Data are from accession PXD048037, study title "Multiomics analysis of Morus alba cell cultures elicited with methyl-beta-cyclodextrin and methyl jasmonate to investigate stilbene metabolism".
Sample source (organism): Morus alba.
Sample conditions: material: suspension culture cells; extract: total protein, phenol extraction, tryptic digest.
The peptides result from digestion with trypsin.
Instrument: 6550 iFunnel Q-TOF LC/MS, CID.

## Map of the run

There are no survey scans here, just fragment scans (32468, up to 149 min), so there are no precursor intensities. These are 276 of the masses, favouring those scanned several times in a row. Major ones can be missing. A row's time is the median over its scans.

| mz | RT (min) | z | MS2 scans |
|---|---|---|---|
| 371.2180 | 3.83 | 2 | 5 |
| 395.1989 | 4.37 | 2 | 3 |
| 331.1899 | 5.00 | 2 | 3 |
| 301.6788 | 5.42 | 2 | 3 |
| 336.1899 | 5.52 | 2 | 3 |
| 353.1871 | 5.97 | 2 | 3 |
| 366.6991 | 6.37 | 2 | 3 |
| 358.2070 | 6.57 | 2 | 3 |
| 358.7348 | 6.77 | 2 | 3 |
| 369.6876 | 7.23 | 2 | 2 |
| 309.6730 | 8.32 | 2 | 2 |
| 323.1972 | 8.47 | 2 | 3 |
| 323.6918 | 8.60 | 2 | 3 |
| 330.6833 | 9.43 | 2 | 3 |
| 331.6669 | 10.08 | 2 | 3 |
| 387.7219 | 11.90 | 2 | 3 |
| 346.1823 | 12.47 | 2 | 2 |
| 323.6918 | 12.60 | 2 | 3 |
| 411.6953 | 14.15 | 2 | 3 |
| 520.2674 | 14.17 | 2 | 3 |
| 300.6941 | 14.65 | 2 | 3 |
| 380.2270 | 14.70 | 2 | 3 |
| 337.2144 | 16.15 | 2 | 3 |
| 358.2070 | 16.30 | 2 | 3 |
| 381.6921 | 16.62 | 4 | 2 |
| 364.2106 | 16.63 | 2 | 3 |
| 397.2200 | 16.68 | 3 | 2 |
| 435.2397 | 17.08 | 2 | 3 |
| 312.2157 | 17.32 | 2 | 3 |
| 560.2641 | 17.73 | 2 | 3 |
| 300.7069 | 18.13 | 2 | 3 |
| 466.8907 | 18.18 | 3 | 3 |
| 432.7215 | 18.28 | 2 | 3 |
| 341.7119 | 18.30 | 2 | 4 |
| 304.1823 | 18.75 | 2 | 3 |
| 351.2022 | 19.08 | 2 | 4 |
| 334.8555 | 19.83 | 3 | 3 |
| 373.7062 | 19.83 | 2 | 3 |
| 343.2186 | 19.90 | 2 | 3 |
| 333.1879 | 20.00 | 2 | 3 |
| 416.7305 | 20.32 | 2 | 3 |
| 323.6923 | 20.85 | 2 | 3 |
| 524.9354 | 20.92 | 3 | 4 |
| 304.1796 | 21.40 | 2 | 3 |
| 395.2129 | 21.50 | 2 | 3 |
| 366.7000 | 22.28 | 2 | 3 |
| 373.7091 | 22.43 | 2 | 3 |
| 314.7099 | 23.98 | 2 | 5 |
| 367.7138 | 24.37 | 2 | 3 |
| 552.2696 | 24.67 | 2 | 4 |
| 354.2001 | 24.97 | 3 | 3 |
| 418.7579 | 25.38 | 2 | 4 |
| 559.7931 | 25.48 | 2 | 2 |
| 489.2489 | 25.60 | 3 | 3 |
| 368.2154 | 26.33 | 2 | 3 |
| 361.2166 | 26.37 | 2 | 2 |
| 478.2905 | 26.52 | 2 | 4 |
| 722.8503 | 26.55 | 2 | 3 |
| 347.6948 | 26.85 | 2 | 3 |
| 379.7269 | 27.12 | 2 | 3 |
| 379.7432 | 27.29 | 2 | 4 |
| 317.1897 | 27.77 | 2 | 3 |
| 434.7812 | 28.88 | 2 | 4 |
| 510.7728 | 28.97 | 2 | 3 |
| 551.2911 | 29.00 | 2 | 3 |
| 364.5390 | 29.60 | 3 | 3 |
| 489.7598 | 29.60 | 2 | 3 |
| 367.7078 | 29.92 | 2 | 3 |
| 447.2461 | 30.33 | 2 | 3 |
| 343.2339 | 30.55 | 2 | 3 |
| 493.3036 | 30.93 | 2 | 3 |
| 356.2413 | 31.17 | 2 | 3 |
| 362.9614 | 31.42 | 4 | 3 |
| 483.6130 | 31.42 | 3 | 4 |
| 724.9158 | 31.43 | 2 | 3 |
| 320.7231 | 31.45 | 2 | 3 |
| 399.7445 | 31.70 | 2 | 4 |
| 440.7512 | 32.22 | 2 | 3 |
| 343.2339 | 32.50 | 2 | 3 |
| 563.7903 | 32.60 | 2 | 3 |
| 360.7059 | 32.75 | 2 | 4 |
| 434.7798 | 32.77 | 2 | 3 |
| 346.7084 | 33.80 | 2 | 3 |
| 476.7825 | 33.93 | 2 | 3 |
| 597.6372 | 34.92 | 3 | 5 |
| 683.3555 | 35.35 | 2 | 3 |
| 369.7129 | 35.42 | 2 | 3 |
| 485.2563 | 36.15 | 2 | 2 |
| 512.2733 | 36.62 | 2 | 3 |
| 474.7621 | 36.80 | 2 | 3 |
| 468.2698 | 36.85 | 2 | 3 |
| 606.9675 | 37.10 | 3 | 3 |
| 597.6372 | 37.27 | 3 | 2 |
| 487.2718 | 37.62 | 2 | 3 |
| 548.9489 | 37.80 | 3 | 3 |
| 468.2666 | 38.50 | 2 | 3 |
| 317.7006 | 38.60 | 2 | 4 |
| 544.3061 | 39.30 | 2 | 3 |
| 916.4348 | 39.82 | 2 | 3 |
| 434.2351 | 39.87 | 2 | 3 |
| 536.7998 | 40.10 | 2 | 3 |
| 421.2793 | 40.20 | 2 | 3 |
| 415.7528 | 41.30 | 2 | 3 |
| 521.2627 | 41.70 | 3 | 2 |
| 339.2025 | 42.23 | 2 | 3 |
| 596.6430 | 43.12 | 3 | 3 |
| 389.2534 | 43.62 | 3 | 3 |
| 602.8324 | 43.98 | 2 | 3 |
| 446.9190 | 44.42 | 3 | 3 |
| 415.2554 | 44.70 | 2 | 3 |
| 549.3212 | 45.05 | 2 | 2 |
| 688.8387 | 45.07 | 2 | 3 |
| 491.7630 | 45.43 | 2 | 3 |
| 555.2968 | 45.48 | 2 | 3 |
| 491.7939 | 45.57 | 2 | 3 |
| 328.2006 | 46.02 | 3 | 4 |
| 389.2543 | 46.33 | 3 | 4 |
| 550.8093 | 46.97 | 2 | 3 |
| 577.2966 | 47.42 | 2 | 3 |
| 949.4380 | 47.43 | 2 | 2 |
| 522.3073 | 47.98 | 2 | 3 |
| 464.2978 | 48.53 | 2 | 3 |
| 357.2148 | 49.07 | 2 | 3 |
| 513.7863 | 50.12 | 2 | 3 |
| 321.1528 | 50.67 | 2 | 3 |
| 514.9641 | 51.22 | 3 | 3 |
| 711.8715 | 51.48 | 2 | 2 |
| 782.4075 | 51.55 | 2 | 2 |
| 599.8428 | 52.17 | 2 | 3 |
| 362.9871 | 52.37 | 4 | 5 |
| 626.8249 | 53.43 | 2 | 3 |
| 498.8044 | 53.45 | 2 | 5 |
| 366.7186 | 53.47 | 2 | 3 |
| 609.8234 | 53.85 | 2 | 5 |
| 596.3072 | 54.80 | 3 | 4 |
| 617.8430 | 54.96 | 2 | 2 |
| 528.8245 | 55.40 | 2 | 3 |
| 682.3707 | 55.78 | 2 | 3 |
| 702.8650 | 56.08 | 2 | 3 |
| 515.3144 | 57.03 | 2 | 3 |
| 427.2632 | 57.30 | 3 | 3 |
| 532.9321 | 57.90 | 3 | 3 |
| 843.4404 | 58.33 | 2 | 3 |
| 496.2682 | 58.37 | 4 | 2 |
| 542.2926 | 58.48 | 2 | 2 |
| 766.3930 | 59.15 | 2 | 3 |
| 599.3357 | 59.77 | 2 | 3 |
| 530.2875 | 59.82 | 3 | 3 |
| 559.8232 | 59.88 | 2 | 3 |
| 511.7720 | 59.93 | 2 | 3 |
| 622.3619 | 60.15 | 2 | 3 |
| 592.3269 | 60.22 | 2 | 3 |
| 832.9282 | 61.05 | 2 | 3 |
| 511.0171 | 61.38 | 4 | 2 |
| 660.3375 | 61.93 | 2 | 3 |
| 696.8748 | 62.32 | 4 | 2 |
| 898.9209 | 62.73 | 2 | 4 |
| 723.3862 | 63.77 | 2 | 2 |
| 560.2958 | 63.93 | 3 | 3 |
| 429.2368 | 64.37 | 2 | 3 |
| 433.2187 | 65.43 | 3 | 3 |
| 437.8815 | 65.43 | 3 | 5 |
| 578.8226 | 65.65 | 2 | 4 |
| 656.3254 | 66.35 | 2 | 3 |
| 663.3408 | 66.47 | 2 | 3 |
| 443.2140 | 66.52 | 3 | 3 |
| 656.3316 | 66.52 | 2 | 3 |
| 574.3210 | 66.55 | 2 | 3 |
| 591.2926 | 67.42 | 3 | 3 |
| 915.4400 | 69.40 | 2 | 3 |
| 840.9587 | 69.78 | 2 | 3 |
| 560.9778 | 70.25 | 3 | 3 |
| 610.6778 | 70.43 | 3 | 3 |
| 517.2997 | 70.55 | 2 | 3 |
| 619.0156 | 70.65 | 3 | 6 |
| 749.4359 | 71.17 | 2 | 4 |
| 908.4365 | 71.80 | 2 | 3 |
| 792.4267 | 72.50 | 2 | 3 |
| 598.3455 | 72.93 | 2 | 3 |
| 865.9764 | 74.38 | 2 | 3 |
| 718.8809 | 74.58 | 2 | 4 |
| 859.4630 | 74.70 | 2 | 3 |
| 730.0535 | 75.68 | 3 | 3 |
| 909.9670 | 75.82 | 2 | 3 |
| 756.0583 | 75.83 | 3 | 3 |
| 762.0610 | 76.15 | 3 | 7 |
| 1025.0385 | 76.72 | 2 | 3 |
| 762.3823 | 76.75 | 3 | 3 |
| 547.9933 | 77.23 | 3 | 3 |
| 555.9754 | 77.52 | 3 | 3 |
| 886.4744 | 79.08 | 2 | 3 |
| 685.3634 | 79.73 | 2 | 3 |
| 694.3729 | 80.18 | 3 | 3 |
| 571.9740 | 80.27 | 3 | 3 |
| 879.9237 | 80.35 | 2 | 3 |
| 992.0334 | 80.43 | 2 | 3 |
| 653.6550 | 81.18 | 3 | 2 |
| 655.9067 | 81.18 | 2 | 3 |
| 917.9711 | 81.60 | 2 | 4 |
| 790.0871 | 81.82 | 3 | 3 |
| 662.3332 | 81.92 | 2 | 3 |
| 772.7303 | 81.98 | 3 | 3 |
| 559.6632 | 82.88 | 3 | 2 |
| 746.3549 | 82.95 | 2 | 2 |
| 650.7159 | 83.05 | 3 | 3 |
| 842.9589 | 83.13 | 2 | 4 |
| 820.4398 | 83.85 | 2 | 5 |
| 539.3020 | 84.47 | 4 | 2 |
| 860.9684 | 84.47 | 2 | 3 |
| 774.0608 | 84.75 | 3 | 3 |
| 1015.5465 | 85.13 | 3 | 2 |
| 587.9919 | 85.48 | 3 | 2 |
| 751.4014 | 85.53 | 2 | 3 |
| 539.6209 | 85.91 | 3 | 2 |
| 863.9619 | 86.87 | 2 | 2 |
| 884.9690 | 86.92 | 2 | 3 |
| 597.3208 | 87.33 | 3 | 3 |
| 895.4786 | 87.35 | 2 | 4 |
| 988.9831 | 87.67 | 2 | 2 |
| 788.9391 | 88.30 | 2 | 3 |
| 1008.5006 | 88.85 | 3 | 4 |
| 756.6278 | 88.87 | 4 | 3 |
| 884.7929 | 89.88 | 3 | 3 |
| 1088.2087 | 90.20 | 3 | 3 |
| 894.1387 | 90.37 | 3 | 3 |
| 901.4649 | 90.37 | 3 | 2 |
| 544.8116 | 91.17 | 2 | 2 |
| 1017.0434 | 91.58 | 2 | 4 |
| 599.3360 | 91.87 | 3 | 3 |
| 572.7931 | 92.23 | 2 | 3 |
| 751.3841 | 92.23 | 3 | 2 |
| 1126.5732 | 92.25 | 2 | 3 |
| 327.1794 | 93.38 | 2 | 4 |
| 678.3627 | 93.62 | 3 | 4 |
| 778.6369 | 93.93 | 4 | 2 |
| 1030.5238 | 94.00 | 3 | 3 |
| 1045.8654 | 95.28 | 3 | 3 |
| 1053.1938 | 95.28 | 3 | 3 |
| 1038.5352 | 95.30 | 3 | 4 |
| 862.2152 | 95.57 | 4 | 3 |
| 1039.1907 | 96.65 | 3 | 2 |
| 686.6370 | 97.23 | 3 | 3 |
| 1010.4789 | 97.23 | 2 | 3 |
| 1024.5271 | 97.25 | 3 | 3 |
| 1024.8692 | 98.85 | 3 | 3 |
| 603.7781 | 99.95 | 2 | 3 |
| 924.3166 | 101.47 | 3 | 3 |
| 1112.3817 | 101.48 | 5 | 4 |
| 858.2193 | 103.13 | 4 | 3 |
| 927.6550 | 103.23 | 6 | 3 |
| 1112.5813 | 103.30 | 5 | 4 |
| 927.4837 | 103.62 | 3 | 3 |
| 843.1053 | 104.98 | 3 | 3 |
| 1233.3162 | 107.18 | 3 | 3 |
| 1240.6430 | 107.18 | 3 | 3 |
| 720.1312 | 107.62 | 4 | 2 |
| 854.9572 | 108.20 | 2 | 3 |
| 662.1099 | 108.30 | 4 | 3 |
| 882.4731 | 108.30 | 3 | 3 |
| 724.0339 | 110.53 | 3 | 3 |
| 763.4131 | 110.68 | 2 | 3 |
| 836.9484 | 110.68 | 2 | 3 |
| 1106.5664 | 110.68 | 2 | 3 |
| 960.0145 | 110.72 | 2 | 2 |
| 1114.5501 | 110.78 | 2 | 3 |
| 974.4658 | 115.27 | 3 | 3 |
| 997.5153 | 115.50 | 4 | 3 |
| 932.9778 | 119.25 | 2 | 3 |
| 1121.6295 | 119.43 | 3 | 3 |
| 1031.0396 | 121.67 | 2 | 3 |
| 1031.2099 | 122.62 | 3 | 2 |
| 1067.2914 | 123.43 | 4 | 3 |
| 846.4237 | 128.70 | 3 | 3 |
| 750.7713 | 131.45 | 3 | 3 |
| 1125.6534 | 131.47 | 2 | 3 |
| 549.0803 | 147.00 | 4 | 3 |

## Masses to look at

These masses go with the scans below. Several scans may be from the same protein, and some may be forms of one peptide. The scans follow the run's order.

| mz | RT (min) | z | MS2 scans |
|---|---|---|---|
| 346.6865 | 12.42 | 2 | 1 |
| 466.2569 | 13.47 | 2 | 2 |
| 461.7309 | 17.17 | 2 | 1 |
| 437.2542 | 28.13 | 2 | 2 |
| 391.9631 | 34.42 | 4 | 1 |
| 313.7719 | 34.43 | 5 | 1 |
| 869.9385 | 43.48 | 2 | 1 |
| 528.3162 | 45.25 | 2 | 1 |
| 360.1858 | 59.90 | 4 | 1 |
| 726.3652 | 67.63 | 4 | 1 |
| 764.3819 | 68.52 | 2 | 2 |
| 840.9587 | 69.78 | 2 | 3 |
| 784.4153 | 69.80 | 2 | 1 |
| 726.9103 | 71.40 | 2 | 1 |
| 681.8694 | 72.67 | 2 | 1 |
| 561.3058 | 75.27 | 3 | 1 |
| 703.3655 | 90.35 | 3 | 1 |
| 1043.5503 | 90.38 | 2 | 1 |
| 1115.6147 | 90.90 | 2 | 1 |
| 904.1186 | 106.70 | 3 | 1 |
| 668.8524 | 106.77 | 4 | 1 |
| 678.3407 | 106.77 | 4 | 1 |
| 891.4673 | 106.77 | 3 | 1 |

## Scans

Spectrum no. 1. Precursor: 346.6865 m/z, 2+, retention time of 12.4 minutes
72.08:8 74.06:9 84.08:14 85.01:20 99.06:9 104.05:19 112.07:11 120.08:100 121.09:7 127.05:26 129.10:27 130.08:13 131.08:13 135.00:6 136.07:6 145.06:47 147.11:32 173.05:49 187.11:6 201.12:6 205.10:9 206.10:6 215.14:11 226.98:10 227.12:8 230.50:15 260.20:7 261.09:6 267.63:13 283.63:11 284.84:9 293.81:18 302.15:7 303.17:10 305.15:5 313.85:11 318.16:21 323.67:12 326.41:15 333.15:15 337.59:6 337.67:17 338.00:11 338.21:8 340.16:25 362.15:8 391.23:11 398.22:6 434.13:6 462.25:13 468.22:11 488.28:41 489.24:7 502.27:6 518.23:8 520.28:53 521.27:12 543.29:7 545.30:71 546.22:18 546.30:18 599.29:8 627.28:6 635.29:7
Explained peaks:
| m/z | ion |
|---|---|
| 147.11 | y1 +K |
| 488.28 | y6 |
| 545.30 | y7 +G |
| 205.10 | b2 +FG |
| 333.15 | b4 +GA |
| 489.24 | b6 +GV |
| 129.10 | y1-H2O |
| 187.11 | y2-NH3 |
| 72.08 | Imm-V |
| 120.08 | Imm-F |
| 121.09 | Imm-F 13C |
ID: FGGAGVGK
P(correct): 90%
Source protein: ATP synthase subunit beta (L484_025862, W9R2H6, Morus notabilis)

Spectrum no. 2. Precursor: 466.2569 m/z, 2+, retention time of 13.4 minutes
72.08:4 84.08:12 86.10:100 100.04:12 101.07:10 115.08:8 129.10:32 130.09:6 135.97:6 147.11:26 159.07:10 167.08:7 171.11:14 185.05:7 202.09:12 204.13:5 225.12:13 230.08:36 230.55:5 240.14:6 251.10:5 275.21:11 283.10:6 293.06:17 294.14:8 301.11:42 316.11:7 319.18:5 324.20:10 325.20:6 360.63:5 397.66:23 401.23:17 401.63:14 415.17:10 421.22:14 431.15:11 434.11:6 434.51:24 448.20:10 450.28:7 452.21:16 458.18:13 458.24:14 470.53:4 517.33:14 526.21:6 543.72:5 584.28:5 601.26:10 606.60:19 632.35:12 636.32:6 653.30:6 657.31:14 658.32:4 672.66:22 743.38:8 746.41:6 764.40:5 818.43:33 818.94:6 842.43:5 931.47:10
Explained peaks:
| m/z | ion |
|---|---|
| 147.11 | y1 +K |
| 275.21 | y2 +K |
| 517.33 | y4 +IE |
| 632.35 | y5 +D |
| 818.43 | y7 +GE |
| 171.11 | b2 +LG |
| 415.17 | b4 +ED |
| 657.31 | b6 +IE |
| 130.09 | y1-NH3 |
| 743.38 | y6-H2O |
| 86.10 | Imm-L/I |
ID: LGEDIEKK
P(correct): 98%
Source protein: 3-oxoacyl-[acyl-carrier-protein] reductase (L484_006908, W9RYU2, Morus notabilis)

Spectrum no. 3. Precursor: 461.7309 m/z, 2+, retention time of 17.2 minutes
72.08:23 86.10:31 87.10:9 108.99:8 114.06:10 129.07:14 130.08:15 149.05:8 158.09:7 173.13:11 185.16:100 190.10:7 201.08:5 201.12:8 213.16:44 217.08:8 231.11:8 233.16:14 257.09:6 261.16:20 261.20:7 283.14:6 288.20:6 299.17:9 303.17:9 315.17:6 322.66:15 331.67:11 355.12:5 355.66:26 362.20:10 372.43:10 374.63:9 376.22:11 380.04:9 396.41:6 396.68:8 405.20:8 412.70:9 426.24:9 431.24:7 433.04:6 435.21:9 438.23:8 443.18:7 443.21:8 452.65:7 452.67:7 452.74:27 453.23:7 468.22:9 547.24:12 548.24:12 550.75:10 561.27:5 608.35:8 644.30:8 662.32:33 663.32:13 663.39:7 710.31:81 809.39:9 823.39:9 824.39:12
Explained peaks:
| m/z | ion |
|---|---|
| 303.17 | y2 +QR |
| 547.24 | y4 +DE |
| 710.31 | y5 +Y |
| 355.66 | y5++ |
| 823.39 | y6 +L |
| 213.16 | b2 +VL |
| 376.22 | b3 +Y |
| 158.09 | y1-NH3 |
| 185.16 | a2 |
| 72.08 | Imm-V |
| 86.10 | Imm-L/I |
ID: VLYDEQR
P(correct): 75%
Source protein: ATPase family AAA domain-containing protein 3 (L484_023520, W9R6N2, Morus notabilis), if the peptide is right

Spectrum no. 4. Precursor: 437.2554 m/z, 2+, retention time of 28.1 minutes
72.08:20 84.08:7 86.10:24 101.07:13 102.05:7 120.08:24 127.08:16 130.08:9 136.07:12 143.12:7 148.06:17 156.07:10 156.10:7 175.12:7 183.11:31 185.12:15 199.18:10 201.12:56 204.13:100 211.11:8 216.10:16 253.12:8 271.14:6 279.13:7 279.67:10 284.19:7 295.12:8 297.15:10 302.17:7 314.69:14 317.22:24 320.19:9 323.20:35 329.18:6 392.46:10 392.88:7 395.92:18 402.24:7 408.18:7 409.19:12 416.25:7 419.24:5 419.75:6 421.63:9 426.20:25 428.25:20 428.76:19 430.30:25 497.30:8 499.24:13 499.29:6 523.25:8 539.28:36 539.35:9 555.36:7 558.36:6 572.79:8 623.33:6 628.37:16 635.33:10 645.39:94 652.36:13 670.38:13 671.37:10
Explained peaks:
| m/z | ion |
|---|---|
| 204.13 | y2 +GK |
| 317.22 | y3 +I |
| 430.30 | y4 +L |
| 558.36 | y5 +Q |
| 645.39 | y6 +S |
| 323.20 | y6++ |
| 670.38 | b6 |
| 628.37 | y6-NH3 |
| 314.69 | y6-NH3++ |
| 211.11 | b2-H2O |
| 426.20 | b4-H2O |
| 539.28 | b5-H2O |
| 652.36 | b6-H2O |
| 102.05 | a1 |
| 201.12 | a2 |
| 428.25 | prec-H2O++ |
| 216.10 | internal-SQ |
| 329.18 | internal-SQL |
| 72.08 | Imm-V |
| 84.08 | Imm-K-NH3 |
| 86.10 | Imm-L/I |
ID: EVSQLIGK
P(correct): 99%
Source protein: Cysteine synthase (L484_012393, W9QLN4, Morus notabilis)

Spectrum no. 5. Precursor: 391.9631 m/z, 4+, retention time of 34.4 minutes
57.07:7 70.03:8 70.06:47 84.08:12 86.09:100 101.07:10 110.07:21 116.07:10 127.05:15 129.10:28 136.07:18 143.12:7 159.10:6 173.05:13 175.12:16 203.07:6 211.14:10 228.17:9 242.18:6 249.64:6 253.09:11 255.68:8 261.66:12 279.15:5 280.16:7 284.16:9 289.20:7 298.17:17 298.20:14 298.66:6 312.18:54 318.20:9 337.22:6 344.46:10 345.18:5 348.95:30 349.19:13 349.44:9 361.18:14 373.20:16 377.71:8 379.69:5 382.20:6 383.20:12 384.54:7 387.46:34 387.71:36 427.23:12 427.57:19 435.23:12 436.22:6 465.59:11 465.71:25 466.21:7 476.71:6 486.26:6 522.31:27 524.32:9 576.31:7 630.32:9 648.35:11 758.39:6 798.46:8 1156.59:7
Explained peaks:
| m/z | ion |
|---|---|
| 175.12 | y1 +R |
| 312.18 | y2 +H |
| 522.31 | y4 +PI |
| 261.66 | y4++ |
| 318.20 | y5++ +L |
| 798.46 | y6 +Y |
| 576.31 | y9++ +TDH |
| 384.54 | y9+++ |
| 427.23 | y10+++ +K |
| 348.95 | y11++++ +L |
| 173.05 | b2 +GD |
| 630.32 | b6 |
| 465.71 | b8++ +HY |
| 387.46 | prec-H2O++++ |
| 242.18 | internal-LK |
| 70.06 | Imm-P |
| 84.08 | Imm-K-NH3 |
| 86.09 | Imm-L/I |
| 110.07 | Imm-H |
| 136.07 | Imm-Y |
ID: GDLKTDHYLPIHR
P(correct): 99%
Source protein: ATP synthase subunit beta (L484_025862, W9R2H6, Morus notabilis)

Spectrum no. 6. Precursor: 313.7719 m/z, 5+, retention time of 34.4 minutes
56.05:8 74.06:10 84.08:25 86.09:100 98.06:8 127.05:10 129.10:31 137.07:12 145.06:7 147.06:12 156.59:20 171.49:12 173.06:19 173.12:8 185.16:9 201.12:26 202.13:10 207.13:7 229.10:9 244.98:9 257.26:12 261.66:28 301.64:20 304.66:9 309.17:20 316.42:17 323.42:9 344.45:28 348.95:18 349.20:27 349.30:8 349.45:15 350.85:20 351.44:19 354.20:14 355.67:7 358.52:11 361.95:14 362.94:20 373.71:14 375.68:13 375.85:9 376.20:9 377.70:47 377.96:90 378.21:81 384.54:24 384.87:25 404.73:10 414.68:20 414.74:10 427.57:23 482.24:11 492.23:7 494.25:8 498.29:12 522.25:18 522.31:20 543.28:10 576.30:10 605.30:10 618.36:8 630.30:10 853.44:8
Same neutral mass as scan 5, in a different charge state and at about the same time. Recurring here: scan 5's b2, y4, y4++, y9++ and y9+++.
Explained peaks:
| m/z | ion |
|---|---|
| 522.31 | y4 |
| 261.66 | y4++ |
| 350.85 | y8+++ |
| 576.30 | y9++ +T |
| 384.54 | y9+++ |
| 173.06 | b2 +GD |
| 145.06 | a2 |
| 482.24 | internal-KTDH |
| 84.08 | Imm-K-NH3 |
| 86.09 | Imm-L/I |
ID: GDLKTDHYLPIHR
P(correct): 90%
Source protein: ATP synthase subunit beta (L484_025862, W9R2H6, Morus notabilis)

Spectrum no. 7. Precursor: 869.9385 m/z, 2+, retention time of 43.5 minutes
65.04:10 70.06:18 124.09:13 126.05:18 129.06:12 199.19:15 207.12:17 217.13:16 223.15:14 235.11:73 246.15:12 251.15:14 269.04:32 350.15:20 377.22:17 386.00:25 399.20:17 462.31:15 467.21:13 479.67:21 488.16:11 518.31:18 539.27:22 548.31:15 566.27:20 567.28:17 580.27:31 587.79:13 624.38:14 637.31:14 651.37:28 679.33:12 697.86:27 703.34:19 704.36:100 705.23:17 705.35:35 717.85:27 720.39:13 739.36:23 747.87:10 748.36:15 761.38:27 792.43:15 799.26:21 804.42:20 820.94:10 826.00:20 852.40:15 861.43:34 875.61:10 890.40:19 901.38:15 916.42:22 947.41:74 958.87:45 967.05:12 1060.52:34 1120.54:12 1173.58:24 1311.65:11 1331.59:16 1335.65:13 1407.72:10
Explained peaks:
| m/z | ion |
|---|---|
| 246.15 | y2 +AR |
| 567.28 | y5 +YGT |
| 704.36 | y6 +H |
| 761.38 | y7 +G |
| 890.40 | y8 +E |
| 947.41 | y9 +G |
| 1060.52 | y10 +L |
| 1173.58 | y11 +I |
| 1407.72 | y13 +PH |
| 747.87 | y14++ +S |
| 804.42 | y15++ +L |
| 566.27 | b5 |
| 792.43 | b7 +IL |
| 1335.65 | b12 |
| 739.36 | y14-NH3++ |
| 861.43 | prec-NH3++ |
| 70.06 | Imm-P |
ID: MLSPHILGEGHYGTAR
P(correct): 99%
Source protein: ATP synthase subunit beta (L484_025862, W9R2H6, Morus notabilis)

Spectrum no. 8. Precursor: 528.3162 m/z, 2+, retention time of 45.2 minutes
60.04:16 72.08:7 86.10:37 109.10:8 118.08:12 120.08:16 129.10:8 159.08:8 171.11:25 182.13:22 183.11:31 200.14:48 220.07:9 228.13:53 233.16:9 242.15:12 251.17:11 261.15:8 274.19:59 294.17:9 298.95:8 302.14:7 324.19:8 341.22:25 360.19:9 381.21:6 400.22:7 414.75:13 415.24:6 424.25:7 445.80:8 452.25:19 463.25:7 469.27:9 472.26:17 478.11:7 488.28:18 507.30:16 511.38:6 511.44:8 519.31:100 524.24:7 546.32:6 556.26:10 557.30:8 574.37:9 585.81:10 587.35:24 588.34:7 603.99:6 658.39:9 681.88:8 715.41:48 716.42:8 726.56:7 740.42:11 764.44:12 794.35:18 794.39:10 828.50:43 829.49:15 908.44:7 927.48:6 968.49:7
Explained peaks:
| m/z | ion |
|---|---|
| 274.19 | y2 +VR |
| 488.28 | y4 +VD |
| 587.35 | y5 +V |
| 658.39 | y6 +A |
| 715.41 | y7 +G |
| 828.50 | y8 +I |
| 414.75 | y8++ |
| 228.13 | b2 +QV |
| 341.22 | b3 +I |
| 469.27 | b5 +GA |
| 324.19 | b3-NH3 |
| 381.21 | b4-NH3 |
| 452.25 | b5-NH3 |
| 764.44 | b8-H2O |
| 200.14 | a2 |
| 519.31 | prec-H2O++ |
| 242.15 | internal-IGA |
| 72.08 | Imm-V |
| 86.10 | Imm-L/I |
ID: QVIGAVVDVR
P(correct): 99%
Source protein: ATP synthase subunit beta (L484_025862, W9R2H6, Morus notabilis)

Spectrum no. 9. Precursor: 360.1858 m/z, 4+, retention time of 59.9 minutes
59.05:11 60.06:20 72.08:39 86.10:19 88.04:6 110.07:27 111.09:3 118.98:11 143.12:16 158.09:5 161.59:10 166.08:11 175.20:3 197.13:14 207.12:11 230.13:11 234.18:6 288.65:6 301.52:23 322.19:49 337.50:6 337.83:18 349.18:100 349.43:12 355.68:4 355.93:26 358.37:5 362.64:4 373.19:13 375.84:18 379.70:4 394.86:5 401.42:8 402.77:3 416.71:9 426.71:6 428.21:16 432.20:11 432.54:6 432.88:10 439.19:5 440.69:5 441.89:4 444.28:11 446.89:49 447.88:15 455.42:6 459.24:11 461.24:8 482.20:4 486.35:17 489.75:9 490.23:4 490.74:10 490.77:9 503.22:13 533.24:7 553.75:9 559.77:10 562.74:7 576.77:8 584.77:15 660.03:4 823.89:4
Explained peaks: no assignments
ID: no confident match

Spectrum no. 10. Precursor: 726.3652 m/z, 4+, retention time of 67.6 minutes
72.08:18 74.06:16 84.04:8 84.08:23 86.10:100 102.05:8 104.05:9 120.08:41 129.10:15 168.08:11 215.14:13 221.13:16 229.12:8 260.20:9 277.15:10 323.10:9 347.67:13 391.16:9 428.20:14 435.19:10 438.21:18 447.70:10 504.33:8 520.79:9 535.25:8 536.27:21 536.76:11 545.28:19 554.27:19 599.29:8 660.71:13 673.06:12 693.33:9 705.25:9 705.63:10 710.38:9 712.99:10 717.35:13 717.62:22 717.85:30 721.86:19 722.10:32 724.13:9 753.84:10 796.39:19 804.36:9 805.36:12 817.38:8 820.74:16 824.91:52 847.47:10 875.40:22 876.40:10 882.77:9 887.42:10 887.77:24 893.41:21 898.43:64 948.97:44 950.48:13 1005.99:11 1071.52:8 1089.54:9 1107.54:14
Explained peaks:
| m/z | ion |
|---|---|
| 260.20 | y2 +IK |
| 504.33 | y4 +LM |
| 847.47 | y7 +DVE |
| 710.38 | y12++ |
| 796.39 | y14++ +GD |
| 824.91 | y15++ +G |
| 898.43 | y16++ +F |
| 599.29 | y16+++ |
| 948.97 | y17++ +T |
| 820.74 | y23+++ |
| 887.42 | y25+++ +EA |
| 893.41 | b9 |
| 1107.54 | b11 +LT |
| 554.27 | b11++ |
| 804.36 | b8-H2O |
| 875.40 | b9-H2O |
| 876.40 | b9-NH3 |
| 438.21 | b9-H2O++ |
| 1089.54 | b11-H2O |
| 545.28 | b11-H2O++ |
| 215.14 | a2 |
| 721.86 | prec-H2O++++ |
| 722.10 | prec-NH3++++ |
| 72.08 | Imm-V |
| 84.08 | Imm-K-NH3 |
| 86.10 | Imm-L/I |
| 120.08 | Imm-F |
ID: EIEAHGGQALTFGGDVSKEEDVELMIK
P(correct): 90%
Source protein: 3-oxoacyl-[acyl-carrier-protein] reductase (L484_006908, W9RYU2, Morus notabilis)

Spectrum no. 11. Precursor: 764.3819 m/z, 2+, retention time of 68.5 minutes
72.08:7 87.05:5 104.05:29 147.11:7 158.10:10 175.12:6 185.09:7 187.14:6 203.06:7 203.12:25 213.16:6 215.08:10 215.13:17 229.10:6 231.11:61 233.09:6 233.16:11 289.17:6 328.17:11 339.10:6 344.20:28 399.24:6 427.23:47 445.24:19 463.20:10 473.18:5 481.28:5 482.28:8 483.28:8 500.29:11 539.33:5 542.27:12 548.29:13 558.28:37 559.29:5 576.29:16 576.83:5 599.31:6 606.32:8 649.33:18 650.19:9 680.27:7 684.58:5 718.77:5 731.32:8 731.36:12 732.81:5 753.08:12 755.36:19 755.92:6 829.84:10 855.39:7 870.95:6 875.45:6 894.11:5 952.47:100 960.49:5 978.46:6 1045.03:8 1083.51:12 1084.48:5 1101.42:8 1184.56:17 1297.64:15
Explained peaks:
| m/z | ion |
|---|---|
| 175.12 | y1 +R |
| 952.47 | y8 |
| 1083.51 | y9 +M |
| 1184.56 | y10 +T |
| 1297.64 | y11 +L |
| 649.33 | y11++ |
| 231.11 | b2 +MV |
| 344.20 | b3 +L |
| 445.24 | b4 +T |
| 576.29 | b5 +M |
| 399.24 | y3-H2O |
| 427.23 | b4-H2O |
| 558.28 | b5-H2O |
| 203.12 | a2 |
| 755.36 | prec-H2O++ |
| 185.09 | internal-PS |
| 229.10 | internal-MP |
| 72.08 | Imm-V |
| 104.05 | Imm-M |
ID: MVLTMPSYTSLER
P(correct): 90%
Source protein: Cysteine synthase (L484_012393, W9QLN4, Morus notabilis)

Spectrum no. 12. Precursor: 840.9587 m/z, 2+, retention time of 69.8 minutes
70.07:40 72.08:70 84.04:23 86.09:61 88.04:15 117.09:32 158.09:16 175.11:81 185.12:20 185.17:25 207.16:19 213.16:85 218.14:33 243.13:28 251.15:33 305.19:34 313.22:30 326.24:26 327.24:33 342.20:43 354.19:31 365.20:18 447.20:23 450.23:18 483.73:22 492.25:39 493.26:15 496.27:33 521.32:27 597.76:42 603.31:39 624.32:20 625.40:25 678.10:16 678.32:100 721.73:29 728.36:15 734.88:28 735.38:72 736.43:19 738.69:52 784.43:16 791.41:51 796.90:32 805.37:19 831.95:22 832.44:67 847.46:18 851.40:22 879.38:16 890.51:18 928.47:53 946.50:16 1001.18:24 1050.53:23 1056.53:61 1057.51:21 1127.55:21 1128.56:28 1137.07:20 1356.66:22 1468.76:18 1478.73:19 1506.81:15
Explained peaks:
| m/z | ion |
|---|---|
| 492.25 | y4 |
| 678.32 | y6 +GE |
| 791.41 | y7 +L |
| 928.47 | y8 +H |
| 1056.53 | y9 +Q |
| 1127.55 | y10 +A |
| 1468.76 | y13 +LEV |
| 734.88 | y13++ |
| 213.16 | b2 +LV |
| 326.24 | b3 +L |
| 625.40 | b6 +EVA |
| 890.51 | b8 +QH |
| 1506.81 | b14 |
| 158.09 | y1-NH3 |
| 736.43 | b7-NH3 |
| 831.95 | prec-H2O++ |
| 832.44 | prec-NH3++ |
| 342.20 | internal-VLE |
| 72.08 | Imm-V |
| 86.09 | Imm-L/I |
| 1128.56 | y10 13C |
ID: LVLEVAQHLGESMVR
P(correct): 99%
Source protein: ATP synthase subunit beta (L484_025862, W9R2H6, Morus notabilis)

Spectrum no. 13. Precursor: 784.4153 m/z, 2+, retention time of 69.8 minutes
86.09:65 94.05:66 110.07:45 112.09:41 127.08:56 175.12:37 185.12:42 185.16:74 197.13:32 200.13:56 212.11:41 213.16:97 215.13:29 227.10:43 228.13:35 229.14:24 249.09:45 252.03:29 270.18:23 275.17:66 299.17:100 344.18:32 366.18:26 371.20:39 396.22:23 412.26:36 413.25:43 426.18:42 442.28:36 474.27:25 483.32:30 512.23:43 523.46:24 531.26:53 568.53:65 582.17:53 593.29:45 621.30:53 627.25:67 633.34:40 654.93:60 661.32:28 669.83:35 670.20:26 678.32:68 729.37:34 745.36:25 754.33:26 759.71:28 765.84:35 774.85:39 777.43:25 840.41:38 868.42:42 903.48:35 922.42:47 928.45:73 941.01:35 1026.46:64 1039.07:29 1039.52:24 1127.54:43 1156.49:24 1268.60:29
Against scan 12, the neutral mass is about 113.09 Da lighter. The peaks in common include that scan's y6 and y10. Moved by the same mass: that scan's b8 to 777.43 (b7 here).
Explained peaks:
| m/z | ion |
|---|---|
| 175.12 | y1 +R |
| 621.30 | y5 |
| 678.32 | y6 +G |
| 928.45 | y8 +HL |
| 1127.54 | y10 +AQ |
| 213.16 | b2 +VL |
| 777.43 | b7 |
| 474.27 | b9++ +LG |
| 669.83 | y12-NH3++ |
| 185.16 | a2 |
| 299.17 | internal-VAQ |
| 86.09 | Imm-L/I |
| 110.07 | Imm-H |
| 112.09 | Imm-R-NH3 |
ID: VLEVAQHLGESMVR
P(correct): 98%
Source protein: ATP synthase subunit beta (L484_025862, W9R2H6, Morus notabilis)

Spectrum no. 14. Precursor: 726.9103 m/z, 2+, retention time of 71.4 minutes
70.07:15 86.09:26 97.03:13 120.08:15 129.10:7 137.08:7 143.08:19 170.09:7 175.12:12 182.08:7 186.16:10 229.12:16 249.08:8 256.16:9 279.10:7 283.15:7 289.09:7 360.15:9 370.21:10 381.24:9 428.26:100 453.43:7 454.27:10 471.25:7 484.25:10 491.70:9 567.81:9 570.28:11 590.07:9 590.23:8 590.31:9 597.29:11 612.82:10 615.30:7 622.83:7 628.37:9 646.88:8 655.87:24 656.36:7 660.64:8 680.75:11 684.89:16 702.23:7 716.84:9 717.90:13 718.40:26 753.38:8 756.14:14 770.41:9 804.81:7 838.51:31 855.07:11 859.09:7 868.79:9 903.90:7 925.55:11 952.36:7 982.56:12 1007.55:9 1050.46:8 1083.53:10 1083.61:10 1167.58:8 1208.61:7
Explained peaks:
| m/z | ion |
|---|---|
| 175.12 | y1 +R |
| 428.26 | y4 +PVG |
| 628.37 | y6 +TV |
| 838.51 | y8 +PI |
| 925.55 | y9 +S |
| 982.56 | y10 +G |
| 1083.61 | y11 +T |
| 655.87 | y13++ +LN |
| 143.08 | b1 +[Carbamyl]-V |
| 256.16 | b2 +L |
| 370.21 | b3 +N |
| 471.25 | b4 +T |
| 615.30 | b6 +GS |
| 454.27 | y9-H2O++ |
| 590.31 | y12-H2O++ |
| 646.88 | y13-H2O++ |
| 597.29 | b6-H2O |
| 1007.55 | b10-H2O |
| 717.90 | prec-H2O++ |
| 718.40 | prec-NH3++ |
| 360.15 | internal-NTGS |
| 70.07 | Imm-P |
| 86.09 | Imm-L/I |
ID: [Carbamyl]-VLNTGSPITVPVGR
P(correct): 85%
Source protein: ATP synthase subunit beta (L484_025862, W9R2H6, Morus notabilis)

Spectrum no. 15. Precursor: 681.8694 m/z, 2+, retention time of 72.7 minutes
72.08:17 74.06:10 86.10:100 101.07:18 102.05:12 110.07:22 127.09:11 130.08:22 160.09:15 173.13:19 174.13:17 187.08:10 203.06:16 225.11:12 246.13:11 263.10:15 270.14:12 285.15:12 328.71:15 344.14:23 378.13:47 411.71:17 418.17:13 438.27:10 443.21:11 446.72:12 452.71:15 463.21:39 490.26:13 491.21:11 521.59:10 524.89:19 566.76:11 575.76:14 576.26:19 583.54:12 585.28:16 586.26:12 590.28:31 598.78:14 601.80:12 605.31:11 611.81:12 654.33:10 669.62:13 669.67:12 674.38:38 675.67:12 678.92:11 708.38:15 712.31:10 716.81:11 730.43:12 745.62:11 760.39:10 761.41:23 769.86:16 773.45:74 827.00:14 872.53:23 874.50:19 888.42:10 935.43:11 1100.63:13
Explained peaks:
| m/z | ion |
|---|---|
| 490.26 | y4 |
| 674.38 | y6 +AI |
| 773.45 | y7 +V |
| 872.53 | y8 +V |
| 1100.63 | y10 +DL |
| 263.10 | b2 +FD |
| 378.13 | b3 +D |
| 491.21 | b4 +L |
| 590.28 | b5 +V |
| 760.39 | b7 +VA |
| 463.21 | a4 |
| 344.14 | internal-DDL |
| 443.21 | internal-DDLV |
| 72.08 | Imm-V |
| 74.06 | Imm-T |
| 86.10 | Imm-L/I |
ID: FDDLVVAIDTVR
P(correct): 99%
Source protein: Thioredoxin F-type (L484_015151, W9S6Z2, Morus notabilis)

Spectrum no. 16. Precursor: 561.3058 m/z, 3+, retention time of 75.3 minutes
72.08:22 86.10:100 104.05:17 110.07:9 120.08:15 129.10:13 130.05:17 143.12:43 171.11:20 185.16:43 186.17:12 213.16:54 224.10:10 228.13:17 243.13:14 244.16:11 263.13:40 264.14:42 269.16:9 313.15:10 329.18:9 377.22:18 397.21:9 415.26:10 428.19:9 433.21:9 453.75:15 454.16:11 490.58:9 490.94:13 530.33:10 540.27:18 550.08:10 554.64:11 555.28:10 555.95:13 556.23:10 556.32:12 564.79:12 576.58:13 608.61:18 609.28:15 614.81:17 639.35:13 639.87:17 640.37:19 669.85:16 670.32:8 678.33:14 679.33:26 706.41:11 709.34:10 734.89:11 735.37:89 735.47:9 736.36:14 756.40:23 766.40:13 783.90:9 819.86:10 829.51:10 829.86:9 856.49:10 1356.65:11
Explained peaks: no assignments
ID: unidentified

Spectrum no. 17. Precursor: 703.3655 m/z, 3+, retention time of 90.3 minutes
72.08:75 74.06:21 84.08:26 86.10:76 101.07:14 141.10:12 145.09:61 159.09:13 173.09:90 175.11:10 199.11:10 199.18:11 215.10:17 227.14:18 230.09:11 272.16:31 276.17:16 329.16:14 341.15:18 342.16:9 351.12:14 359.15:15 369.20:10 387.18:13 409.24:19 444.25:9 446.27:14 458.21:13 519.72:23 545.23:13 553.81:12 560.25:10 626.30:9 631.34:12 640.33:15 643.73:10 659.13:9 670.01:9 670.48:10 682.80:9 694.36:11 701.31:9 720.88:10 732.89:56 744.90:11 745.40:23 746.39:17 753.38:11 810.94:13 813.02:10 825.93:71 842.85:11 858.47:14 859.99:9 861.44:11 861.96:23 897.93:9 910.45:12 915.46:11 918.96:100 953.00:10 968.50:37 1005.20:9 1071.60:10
Explained peaks:
| m/z | ion |
|---|---|
| 276.17 | y2 +TR |
| 446.27 | y4 +GI |
| 631.34 | y6 +NA |
| 745.40 | y7 +N |
| 858.47 | y8 +I |
| 732.89 | y14++ |
| 825.93 | y15++ +W |
| 861.44 | y16++ +A |
| 918.96 | y17++ +D |
| 968.50 | y18++ +V |
| 173.09 | b2 +TA |
| 272.16 | b3 +V |
| 387.18 | b4 +D |
| 910.45 | y17-NH3++ |
| 626.30 | b6-H2O |
| 74.06 | a1 |
| 145.09 | a2 |
| 72.08 | Imm-V |
| 86.10 | Imm-L/I |
| 159.09 | Imm-W |
ID: TAVDAWGTVDVLINNAGITR, carrying a sodium ion in place of a proton (+21.982 Da) at an undetermined site
P(correct): 90%
Source protein: 3-oxoacyl-[acyl-carrier-protein] reductase (L484_006908, W9RYU2, Morus notabilis)

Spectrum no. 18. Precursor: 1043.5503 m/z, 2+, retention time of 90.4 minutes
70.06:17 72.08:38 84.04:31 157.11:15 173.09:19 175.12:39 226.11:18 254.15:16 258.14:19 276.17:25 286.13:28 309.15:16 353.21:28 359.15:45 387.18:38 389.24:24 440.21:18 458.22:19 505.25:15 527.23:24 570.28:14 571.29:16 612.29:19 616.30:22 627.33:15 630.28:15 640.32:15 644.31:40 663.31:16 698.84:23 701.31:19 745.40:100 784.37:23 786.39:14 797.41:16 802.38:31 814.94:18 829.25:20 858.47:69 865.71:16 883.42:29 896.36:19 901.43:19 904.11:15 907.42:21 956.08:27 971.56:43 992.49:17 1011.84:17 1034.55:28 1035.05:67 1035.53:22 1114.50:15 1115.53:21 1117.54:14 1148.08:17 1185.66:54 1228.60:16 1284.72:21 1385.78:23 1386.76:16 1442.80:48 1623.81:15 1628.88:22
Relative to scan 17, this peptide measures about 21.99 Da lighter. Recurring here: scan 17's b2, b4, y2, y7 and y8. Shifted by that mass, divided by the ion's charge: that scan's y15++ to 814.94.
Explained peaks:
| m/z | ion |
|---|---|
| 175.12 | y1 +R |
| 276.17 | y2 +T |
| 389.24 | y3 +I |
| 745.40 | y7 |
| 858.47 | y8 +I |
| 971.56 | y9 +L |
| 1185.66 | y11 +DV |
| 1284.72 | y12 +V |
| 1385.78 | y13 +T |
| 1442.80 | y14 +G |
| 1628.88 | y15 +W |
| 814.94 | y15++ |
| 173.09 | b2 +TA |
| 387.18 | b4 +VD |
| 458.22 | b5 +A |
| 644.31 | b6 +W |
| 701.31 | b7 +G |
| 802.38 | b8 +T |
| 901.43 | b9 +V |
| 1115.53 | b11 +DV |
| 1228.60 | b12 +L |
| 254.15 | b3-H2O |
| 440.21 | b5-H2O |
| 784.37 | b8-H2O |
| 883.42 | b9-H2O |
| 1623.81 | b16-NH3 |
| 616.30 | a6 |
| 1034.55 | prec-H2O++ |
| 1035.05 | prec-NH3++ |
| 258.14 | internal-GTV |
| 72.08 | Imm-V |
ID: TAVDAWGTVDVLINNAGITR
P(correct): 99%
Source protein: 3-oxoacyl-[acyl-carrier-protein] reductase (L484_006908, W9RYU2, Morus notabilis)

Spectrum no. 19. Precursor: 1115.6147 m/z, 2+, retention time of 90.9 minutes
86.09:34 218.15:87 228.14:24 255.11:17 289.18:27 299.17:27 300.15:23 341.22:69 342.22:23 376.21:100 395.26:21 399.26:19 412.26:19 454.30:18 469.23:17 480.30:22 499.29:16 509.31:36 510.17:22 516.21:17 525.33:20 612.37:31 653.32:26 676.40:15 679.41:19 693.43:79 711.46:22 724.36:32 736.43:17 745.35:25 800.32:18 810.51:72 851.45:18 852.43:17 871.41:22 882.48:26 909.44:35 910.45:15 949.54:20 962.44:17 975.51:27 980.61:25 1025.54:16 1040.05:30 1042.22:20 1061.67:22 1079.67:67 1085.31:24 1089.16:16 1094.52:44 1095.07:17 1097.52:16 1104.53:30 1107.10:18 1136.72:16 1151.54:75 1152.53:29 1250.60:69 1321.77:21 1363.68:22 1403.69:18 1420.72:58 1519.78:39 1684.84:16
Explained peaks:
| m/z | ion |
|---|---|
| 218.15 | y2 +AK |
| 289.18 | y3 +A |
| 376.21 | y4 +S |
| 653.32 | y6 +NY |
| 724.36 | y7 +A |
| 852.43 | y8 +Q |
| 909.44 | y9 +G |
| 1094.52 | y11 +NA |
| 1151.54 | y12 +G |
| 1250.60 | y13 +V |
| 1363.68 | y14 +L |
| 1420.72 | y15 +G |
| 1519.78 | y16 +V |
| 341.22 | b3 +IIN |
| 454.30 | b4 +I |
| 525.33 | b5 +A |
| 612.37 | b6 +S |
| 810.51 | b8 +VV |
| 980.61 | b10 +GL |
| 1079.67 | b11 +V |
| 1136.72 | b12 +G |
| 1321.77 | b14 +NA |
| 962.44 | y10-H2O |
| 1403.69 | y15-NH3 |
| 693.43 | b7-H2O |
| 1061.67 | b11-H2O |
| 1107.10 | prec-NH3++ |
| 299.17 | internal-NIA |
| 86.09 | Imm-L/I |
ID: IINIASVVGLVGNAGQANYSAAK
P(correct): 99%
Source protein: 3-oxoacyl-[acyl-carrier-protein] reductase (L484_006908, W9RYU2, Morus notabilis)

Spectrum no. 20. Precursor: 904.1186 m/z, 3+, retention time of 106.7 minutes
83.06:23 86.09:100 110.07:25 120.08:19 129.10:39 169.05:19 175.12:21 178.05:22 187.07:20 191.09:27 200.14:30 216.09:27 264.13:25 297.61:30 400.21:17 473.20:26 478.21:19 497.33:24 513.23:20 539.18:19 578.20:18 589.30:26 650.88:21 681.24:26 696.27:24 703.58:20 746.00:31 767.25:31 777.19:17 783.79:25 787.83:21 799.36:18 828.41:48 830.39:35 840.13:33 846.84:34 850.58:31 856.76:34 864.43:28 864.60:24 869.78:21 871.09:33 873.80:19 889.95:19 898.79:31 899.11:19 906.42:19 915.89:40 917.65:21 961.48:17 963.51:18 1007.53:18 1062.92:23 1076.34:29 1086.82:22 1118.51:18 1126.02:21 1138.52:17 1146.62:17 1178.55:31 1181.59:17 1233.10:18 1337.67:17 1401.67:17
Explained peaks: no assignments
ID: unknown

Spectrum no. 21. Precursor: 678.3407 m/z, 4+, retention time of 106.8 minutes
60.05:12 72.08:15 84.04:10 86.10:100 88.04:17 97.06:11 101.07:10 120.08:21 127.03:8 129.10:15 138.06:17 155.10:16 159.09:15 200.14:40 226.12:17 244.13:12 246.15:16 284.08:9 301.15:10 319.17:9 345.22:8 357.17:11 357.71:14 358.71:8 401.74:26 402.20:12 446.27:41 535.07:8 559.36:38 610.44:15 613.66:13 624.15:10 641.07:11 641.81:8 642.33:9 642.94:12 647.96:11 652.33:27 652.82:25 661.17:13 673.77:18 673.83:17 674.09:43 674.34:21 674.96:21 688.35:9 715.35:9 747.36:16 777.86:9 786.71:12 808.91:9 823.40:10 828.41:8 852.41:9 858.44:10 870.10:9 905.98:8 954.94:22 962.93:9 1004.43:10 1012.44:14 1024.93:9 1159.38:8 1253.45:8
Explained peaks:
| m/z | ion |
|---|---|
| 246.15 | y2 +AR |
| 345.22 | y3 +V |
| 446.27 | y4 +T |
| 559.36 | y5 +L |
| 401.74 | y7++ +DK |
| 688.35 | y12++ |
| 828.41 | y22+++ |
| 200.14 | a2 |
| 673.83 | prec-H2O++++ |
| 357.17 | internal-LQD |
| 72.08 | Imm-V |
| 84.04 | Imm-E-H2O |
| 86.10 | Imm-L/I |
| 101.07 | Imm-Q |
ID: NLQDIIAILGMDELSEDDKLTVAR with a potassium ion in place of a proton (+37.956 Da); the site is not settled
P(correct): 40%
Source protein: ATP synthase subunit beta (L484_025862, W9R2H6, Morus notabilis), if the peptide is right

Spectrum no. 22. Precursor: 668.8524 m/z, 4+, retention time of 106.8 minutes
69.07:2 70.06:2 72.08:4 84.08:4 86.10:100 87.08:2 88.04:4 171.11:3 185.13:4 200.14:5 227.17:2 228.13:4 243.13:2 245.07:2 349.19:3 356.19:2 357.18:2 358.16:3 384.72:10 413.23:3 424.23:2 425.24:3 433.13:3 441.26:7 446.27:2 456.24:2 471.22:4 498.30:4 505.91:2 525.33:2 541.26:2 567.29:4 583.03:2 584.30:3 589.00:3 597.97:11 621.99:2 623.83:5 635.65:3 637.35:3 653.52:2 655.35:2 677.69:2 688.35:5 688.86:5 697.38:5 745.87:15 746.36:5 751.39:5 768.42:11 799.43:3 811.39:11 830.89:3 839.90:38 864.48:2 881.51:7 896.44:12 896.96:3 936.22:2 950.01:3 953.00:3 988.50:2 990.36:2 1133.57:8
Explained peaks:
| m/z | ion |
|---|---|
| 446.27 | y4 |
| 1133.57 | y10 |
| 567.29 | y10++ |
| 623.83 | y11++ +L |
| 688.35 | y12++ +E |
| 745.87 | y13++ +D |
| 811.39 | y14++ +M |
| 541.26 | y14+++ |
| 839.90 | y15++ +G |
| 896.44 | y16++ +L |
| 597.97 | y16+++ |
| 953.00 | y17++ +I |
| 635.65 | y17+++ |
| 988.50 | y18++ +A |
| 228.13 | b2 +NL |
| 356.19 | b3 +Q |
| 471.22 | b4 +D |
| 584.30 | b5 +I |
| 697.38 | b6 +I |
| 768.42 | b7 +A |
| 881.51 | b8 +I |
| 830.89 | y15-H2O++ |
| 751.39 | b7-NH3 |
| 864.48 | b8-NH3 |
| 200.14 | a2 |
| 171.11 | internal-LG |
| 185.13 | internal-IA |
| 227.17 | internal-II |
| 243.13 | internal-EL |
| 245.07 | internal-DE |
| 358.16 | internal-DEL |
| 72.08 | Imm-V |
| 84.08 | Imm-K-NH3 |
| 86.10 | Imm-L/I |
| 88.04 | Imm-D |
ID: NLQDIIAILGMDELSEDDKLTVAR
P(correct): 99%
Source protein: ATP synthase subunit beta (L484_025862, W9R2H6, Morus notabilis)

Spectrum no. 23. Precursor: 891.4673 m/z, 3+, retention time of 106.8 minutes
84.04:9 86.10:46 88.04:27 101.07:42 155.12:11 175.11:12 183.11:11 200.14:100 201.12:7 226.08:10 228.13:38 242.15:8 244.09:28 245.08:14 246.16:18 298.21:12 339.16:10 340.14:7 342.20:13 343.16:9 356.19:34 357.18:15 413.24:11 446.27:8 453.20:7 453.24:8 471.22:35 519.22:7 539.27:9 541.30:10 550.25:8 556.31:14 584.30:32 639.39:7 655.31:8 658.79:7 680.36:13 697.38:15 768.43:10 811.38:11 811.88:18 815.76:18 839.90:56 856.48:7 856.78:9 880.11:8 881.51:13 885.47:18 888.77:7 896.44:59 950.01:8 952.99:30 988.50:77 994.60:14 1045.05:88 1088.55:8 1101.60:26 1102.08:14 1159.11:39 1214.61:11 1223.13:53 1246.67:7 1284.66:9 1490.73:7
The same neutral mass as scan 22, in a different charge state and at about the same time. Shared peaks include that scan's b7, b8, y4, y14++, y15++, y16++, y17++ and y18++.
Explained peaks:
| m/z | ion |
|---|---|
| 246.16 | y2 +AR |
| 446.27 | y4 +TV |
| 1246.67 | y11 |
| 1490.73 | y13 +DE |
| 811.38 | y14++ +M |
| 839.90 | y15++ +G |
| 896.44 | y16++ +L |
| 952.99 | y17++ +I |
| 988.50 | y18++ +A |
| 1045.05 | y19++ +I |
| 1101.60 | y20++ +I |
| 1159.11 | y21++ +D |
| 1223.13 | y22++ +Q |
| 815.76 | y22+++ |
| 228.13 | b2 +NL |
| 356.19 | b3 +Q |
| 471.22 | b4 +D |
| 584.30 | b5 +I |
| 697.38 | b6 +I |
| 768.43 | b7 +A |
| 881.51 | b8 +I |
| 994.60 | b9 +L |
| 1214.61 | y22-NH3++ |
| 680.36 | b6-NH3 |
| 200.14 | a2 |
| 556.31 | a5 |
| 885.47 | prec-H2O+++ |
| 242.15 | internal-LQ |
| 244.09 | internal-QD |
| 298.21 | internal-IIA |
| 342.20 | internal-DII |
| 357.18 | internal-LQD |
| 413.24 | internal-DIIA |
| 84.04 | Imm-E-H2O |
| 86.10 | Imm-L/I |
| 88.04 | Imm-D |
| 811.88 | y14++ 13C |
ID: NLQDIIAILGMDELSEDDKLTVAR
P(correct): 99%
Source protein: ATP synthase subunit beta (L484_025862, W9R2H6, Morus notabilis)

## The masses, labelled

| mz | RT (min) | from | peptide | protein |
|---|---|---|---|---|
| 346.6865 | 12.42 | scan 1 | FGGAGVGK | ATP synthase subunit beta (W9R2H6) |
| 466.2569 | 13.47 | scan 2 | LGEDIEKK | 3-oxoacyl-[acyl-carrier-protein] reductase (W9RYU2) |
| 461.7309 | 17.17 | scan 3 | VLYDEQR (uncertain) | ATPase family AAA domain-containing protein 3 (W9R6N2), if the peptide is right |
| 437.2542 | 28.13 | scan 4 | EVSQLIGK | Cysteine synthase (W9QLN4) |
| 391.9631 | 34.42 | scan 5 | GDLKTDHYLPIHR | ATP synthase subunit beta (W9R2H6) |
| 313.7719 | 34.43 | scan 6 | GDLKTDHYLPIHR | ATP synthase subunit beta (W9R2H6) |
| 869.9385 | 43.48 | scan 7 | MLSPHILGEGHYGTAR | ATP synthase subunit beta (W9R2H6) |
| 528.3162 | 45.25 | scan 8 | QVIGAVVDVR | ATP synthase subunit beta (W9R2H6) |
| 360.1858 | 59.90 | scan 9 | unknown | - |
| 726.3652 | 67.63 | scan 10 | EIEAHGGQALTFGGDVSKEEDVELMIK | 3-oxoacyl-[acyl-carrier-protein] reductase (W9RYU2) |
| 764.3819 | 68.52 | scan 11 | MVLTMPSYTSLER | Cysteine synthase (W9QLN4) |
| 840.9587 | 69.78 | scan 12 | LVLEVAQHLGESMVR | ATP synthase subunit beta (W9R2H6) |
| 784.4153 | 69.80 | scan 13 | VLEVAQHLGESMVR | ATP synthase subunit beta (W9R2H6) |
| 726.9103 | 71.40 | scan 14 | [Carbamyl]-VLNTGSPITVPVGR | ATP synthase subunit beta (W9R2H6) |
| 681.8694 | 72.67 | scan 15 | FDDLVVAIDTVR | Thioredoxin F-type (W9S6Z2) |
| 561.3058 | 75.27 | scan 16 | unknown | - |
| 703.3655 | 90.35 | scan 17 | TAVDAWGTVDVLINNAGITR plus a sodium ion in place of a proton (+21.982 Da), site not determined | 3-oxoacyl-[acyl-carrier-protein] reductase (W9RYU2) |
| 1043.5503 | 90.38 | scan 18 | TAVDAWGTVDVLINNAGITR | 3-oxoacyl-[acyl-carrier-protein] reductase (W9RYU2) |
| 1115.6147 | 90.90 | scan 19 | IINIASVVGLVGNAGQANYSAAK | 3-oxoacyl-[acyl-carrier-protein] reductase (W9RYU2) |
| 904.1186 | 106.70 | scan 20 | unknown | - |
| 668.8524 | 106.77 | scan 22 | NLQDIIAILGMDELSEDDKLTVAR | ATP synthase subunit beta (W9R2H6) |
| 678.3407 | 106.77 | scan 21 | NLQDIIAILGMDELSEDDKLTVAR and a potassium ion in place of a proton (+37.956 Da), position not fixed by the fragments (only a guess) | ATP synthase subunit beta (W9R2H6), if the peptide is right |
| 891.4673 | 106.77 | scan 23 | NLQDIIAILGMDELSEDDKLTVAR | ATP synthase subunit beta (W9R2H6) |

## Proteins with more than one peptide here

- Scans 1, 5, 6, 7, 8, 12, 13, 14, 22 and 23: 8 peptides of ATP synthase subunit beta (L484_025862, W9R2H6, Morus notabilis). These scans cover residues 89-98, 119-133, 149-162, 180-192, 229-236, 433-448 and 459-482 of its 555 residues. Scan 21 may belong here too.
- Scans 2, 10, 17, 18 and 19: 4 peptides of 3-oxoacyl-[acyl-carrier-protein] reductase (L484_006908, W9RYU2, Morus notabilis). These scans cover residues 121-167, 209-231 and 268-275 of its 320 residues.
- Scans 4 and 11: 2 peptides of Cysteine synthase (L484_012393, W9QLN4, Morus notabilis). These scans cover residues 59-66 and 144-156 of its 372 residues.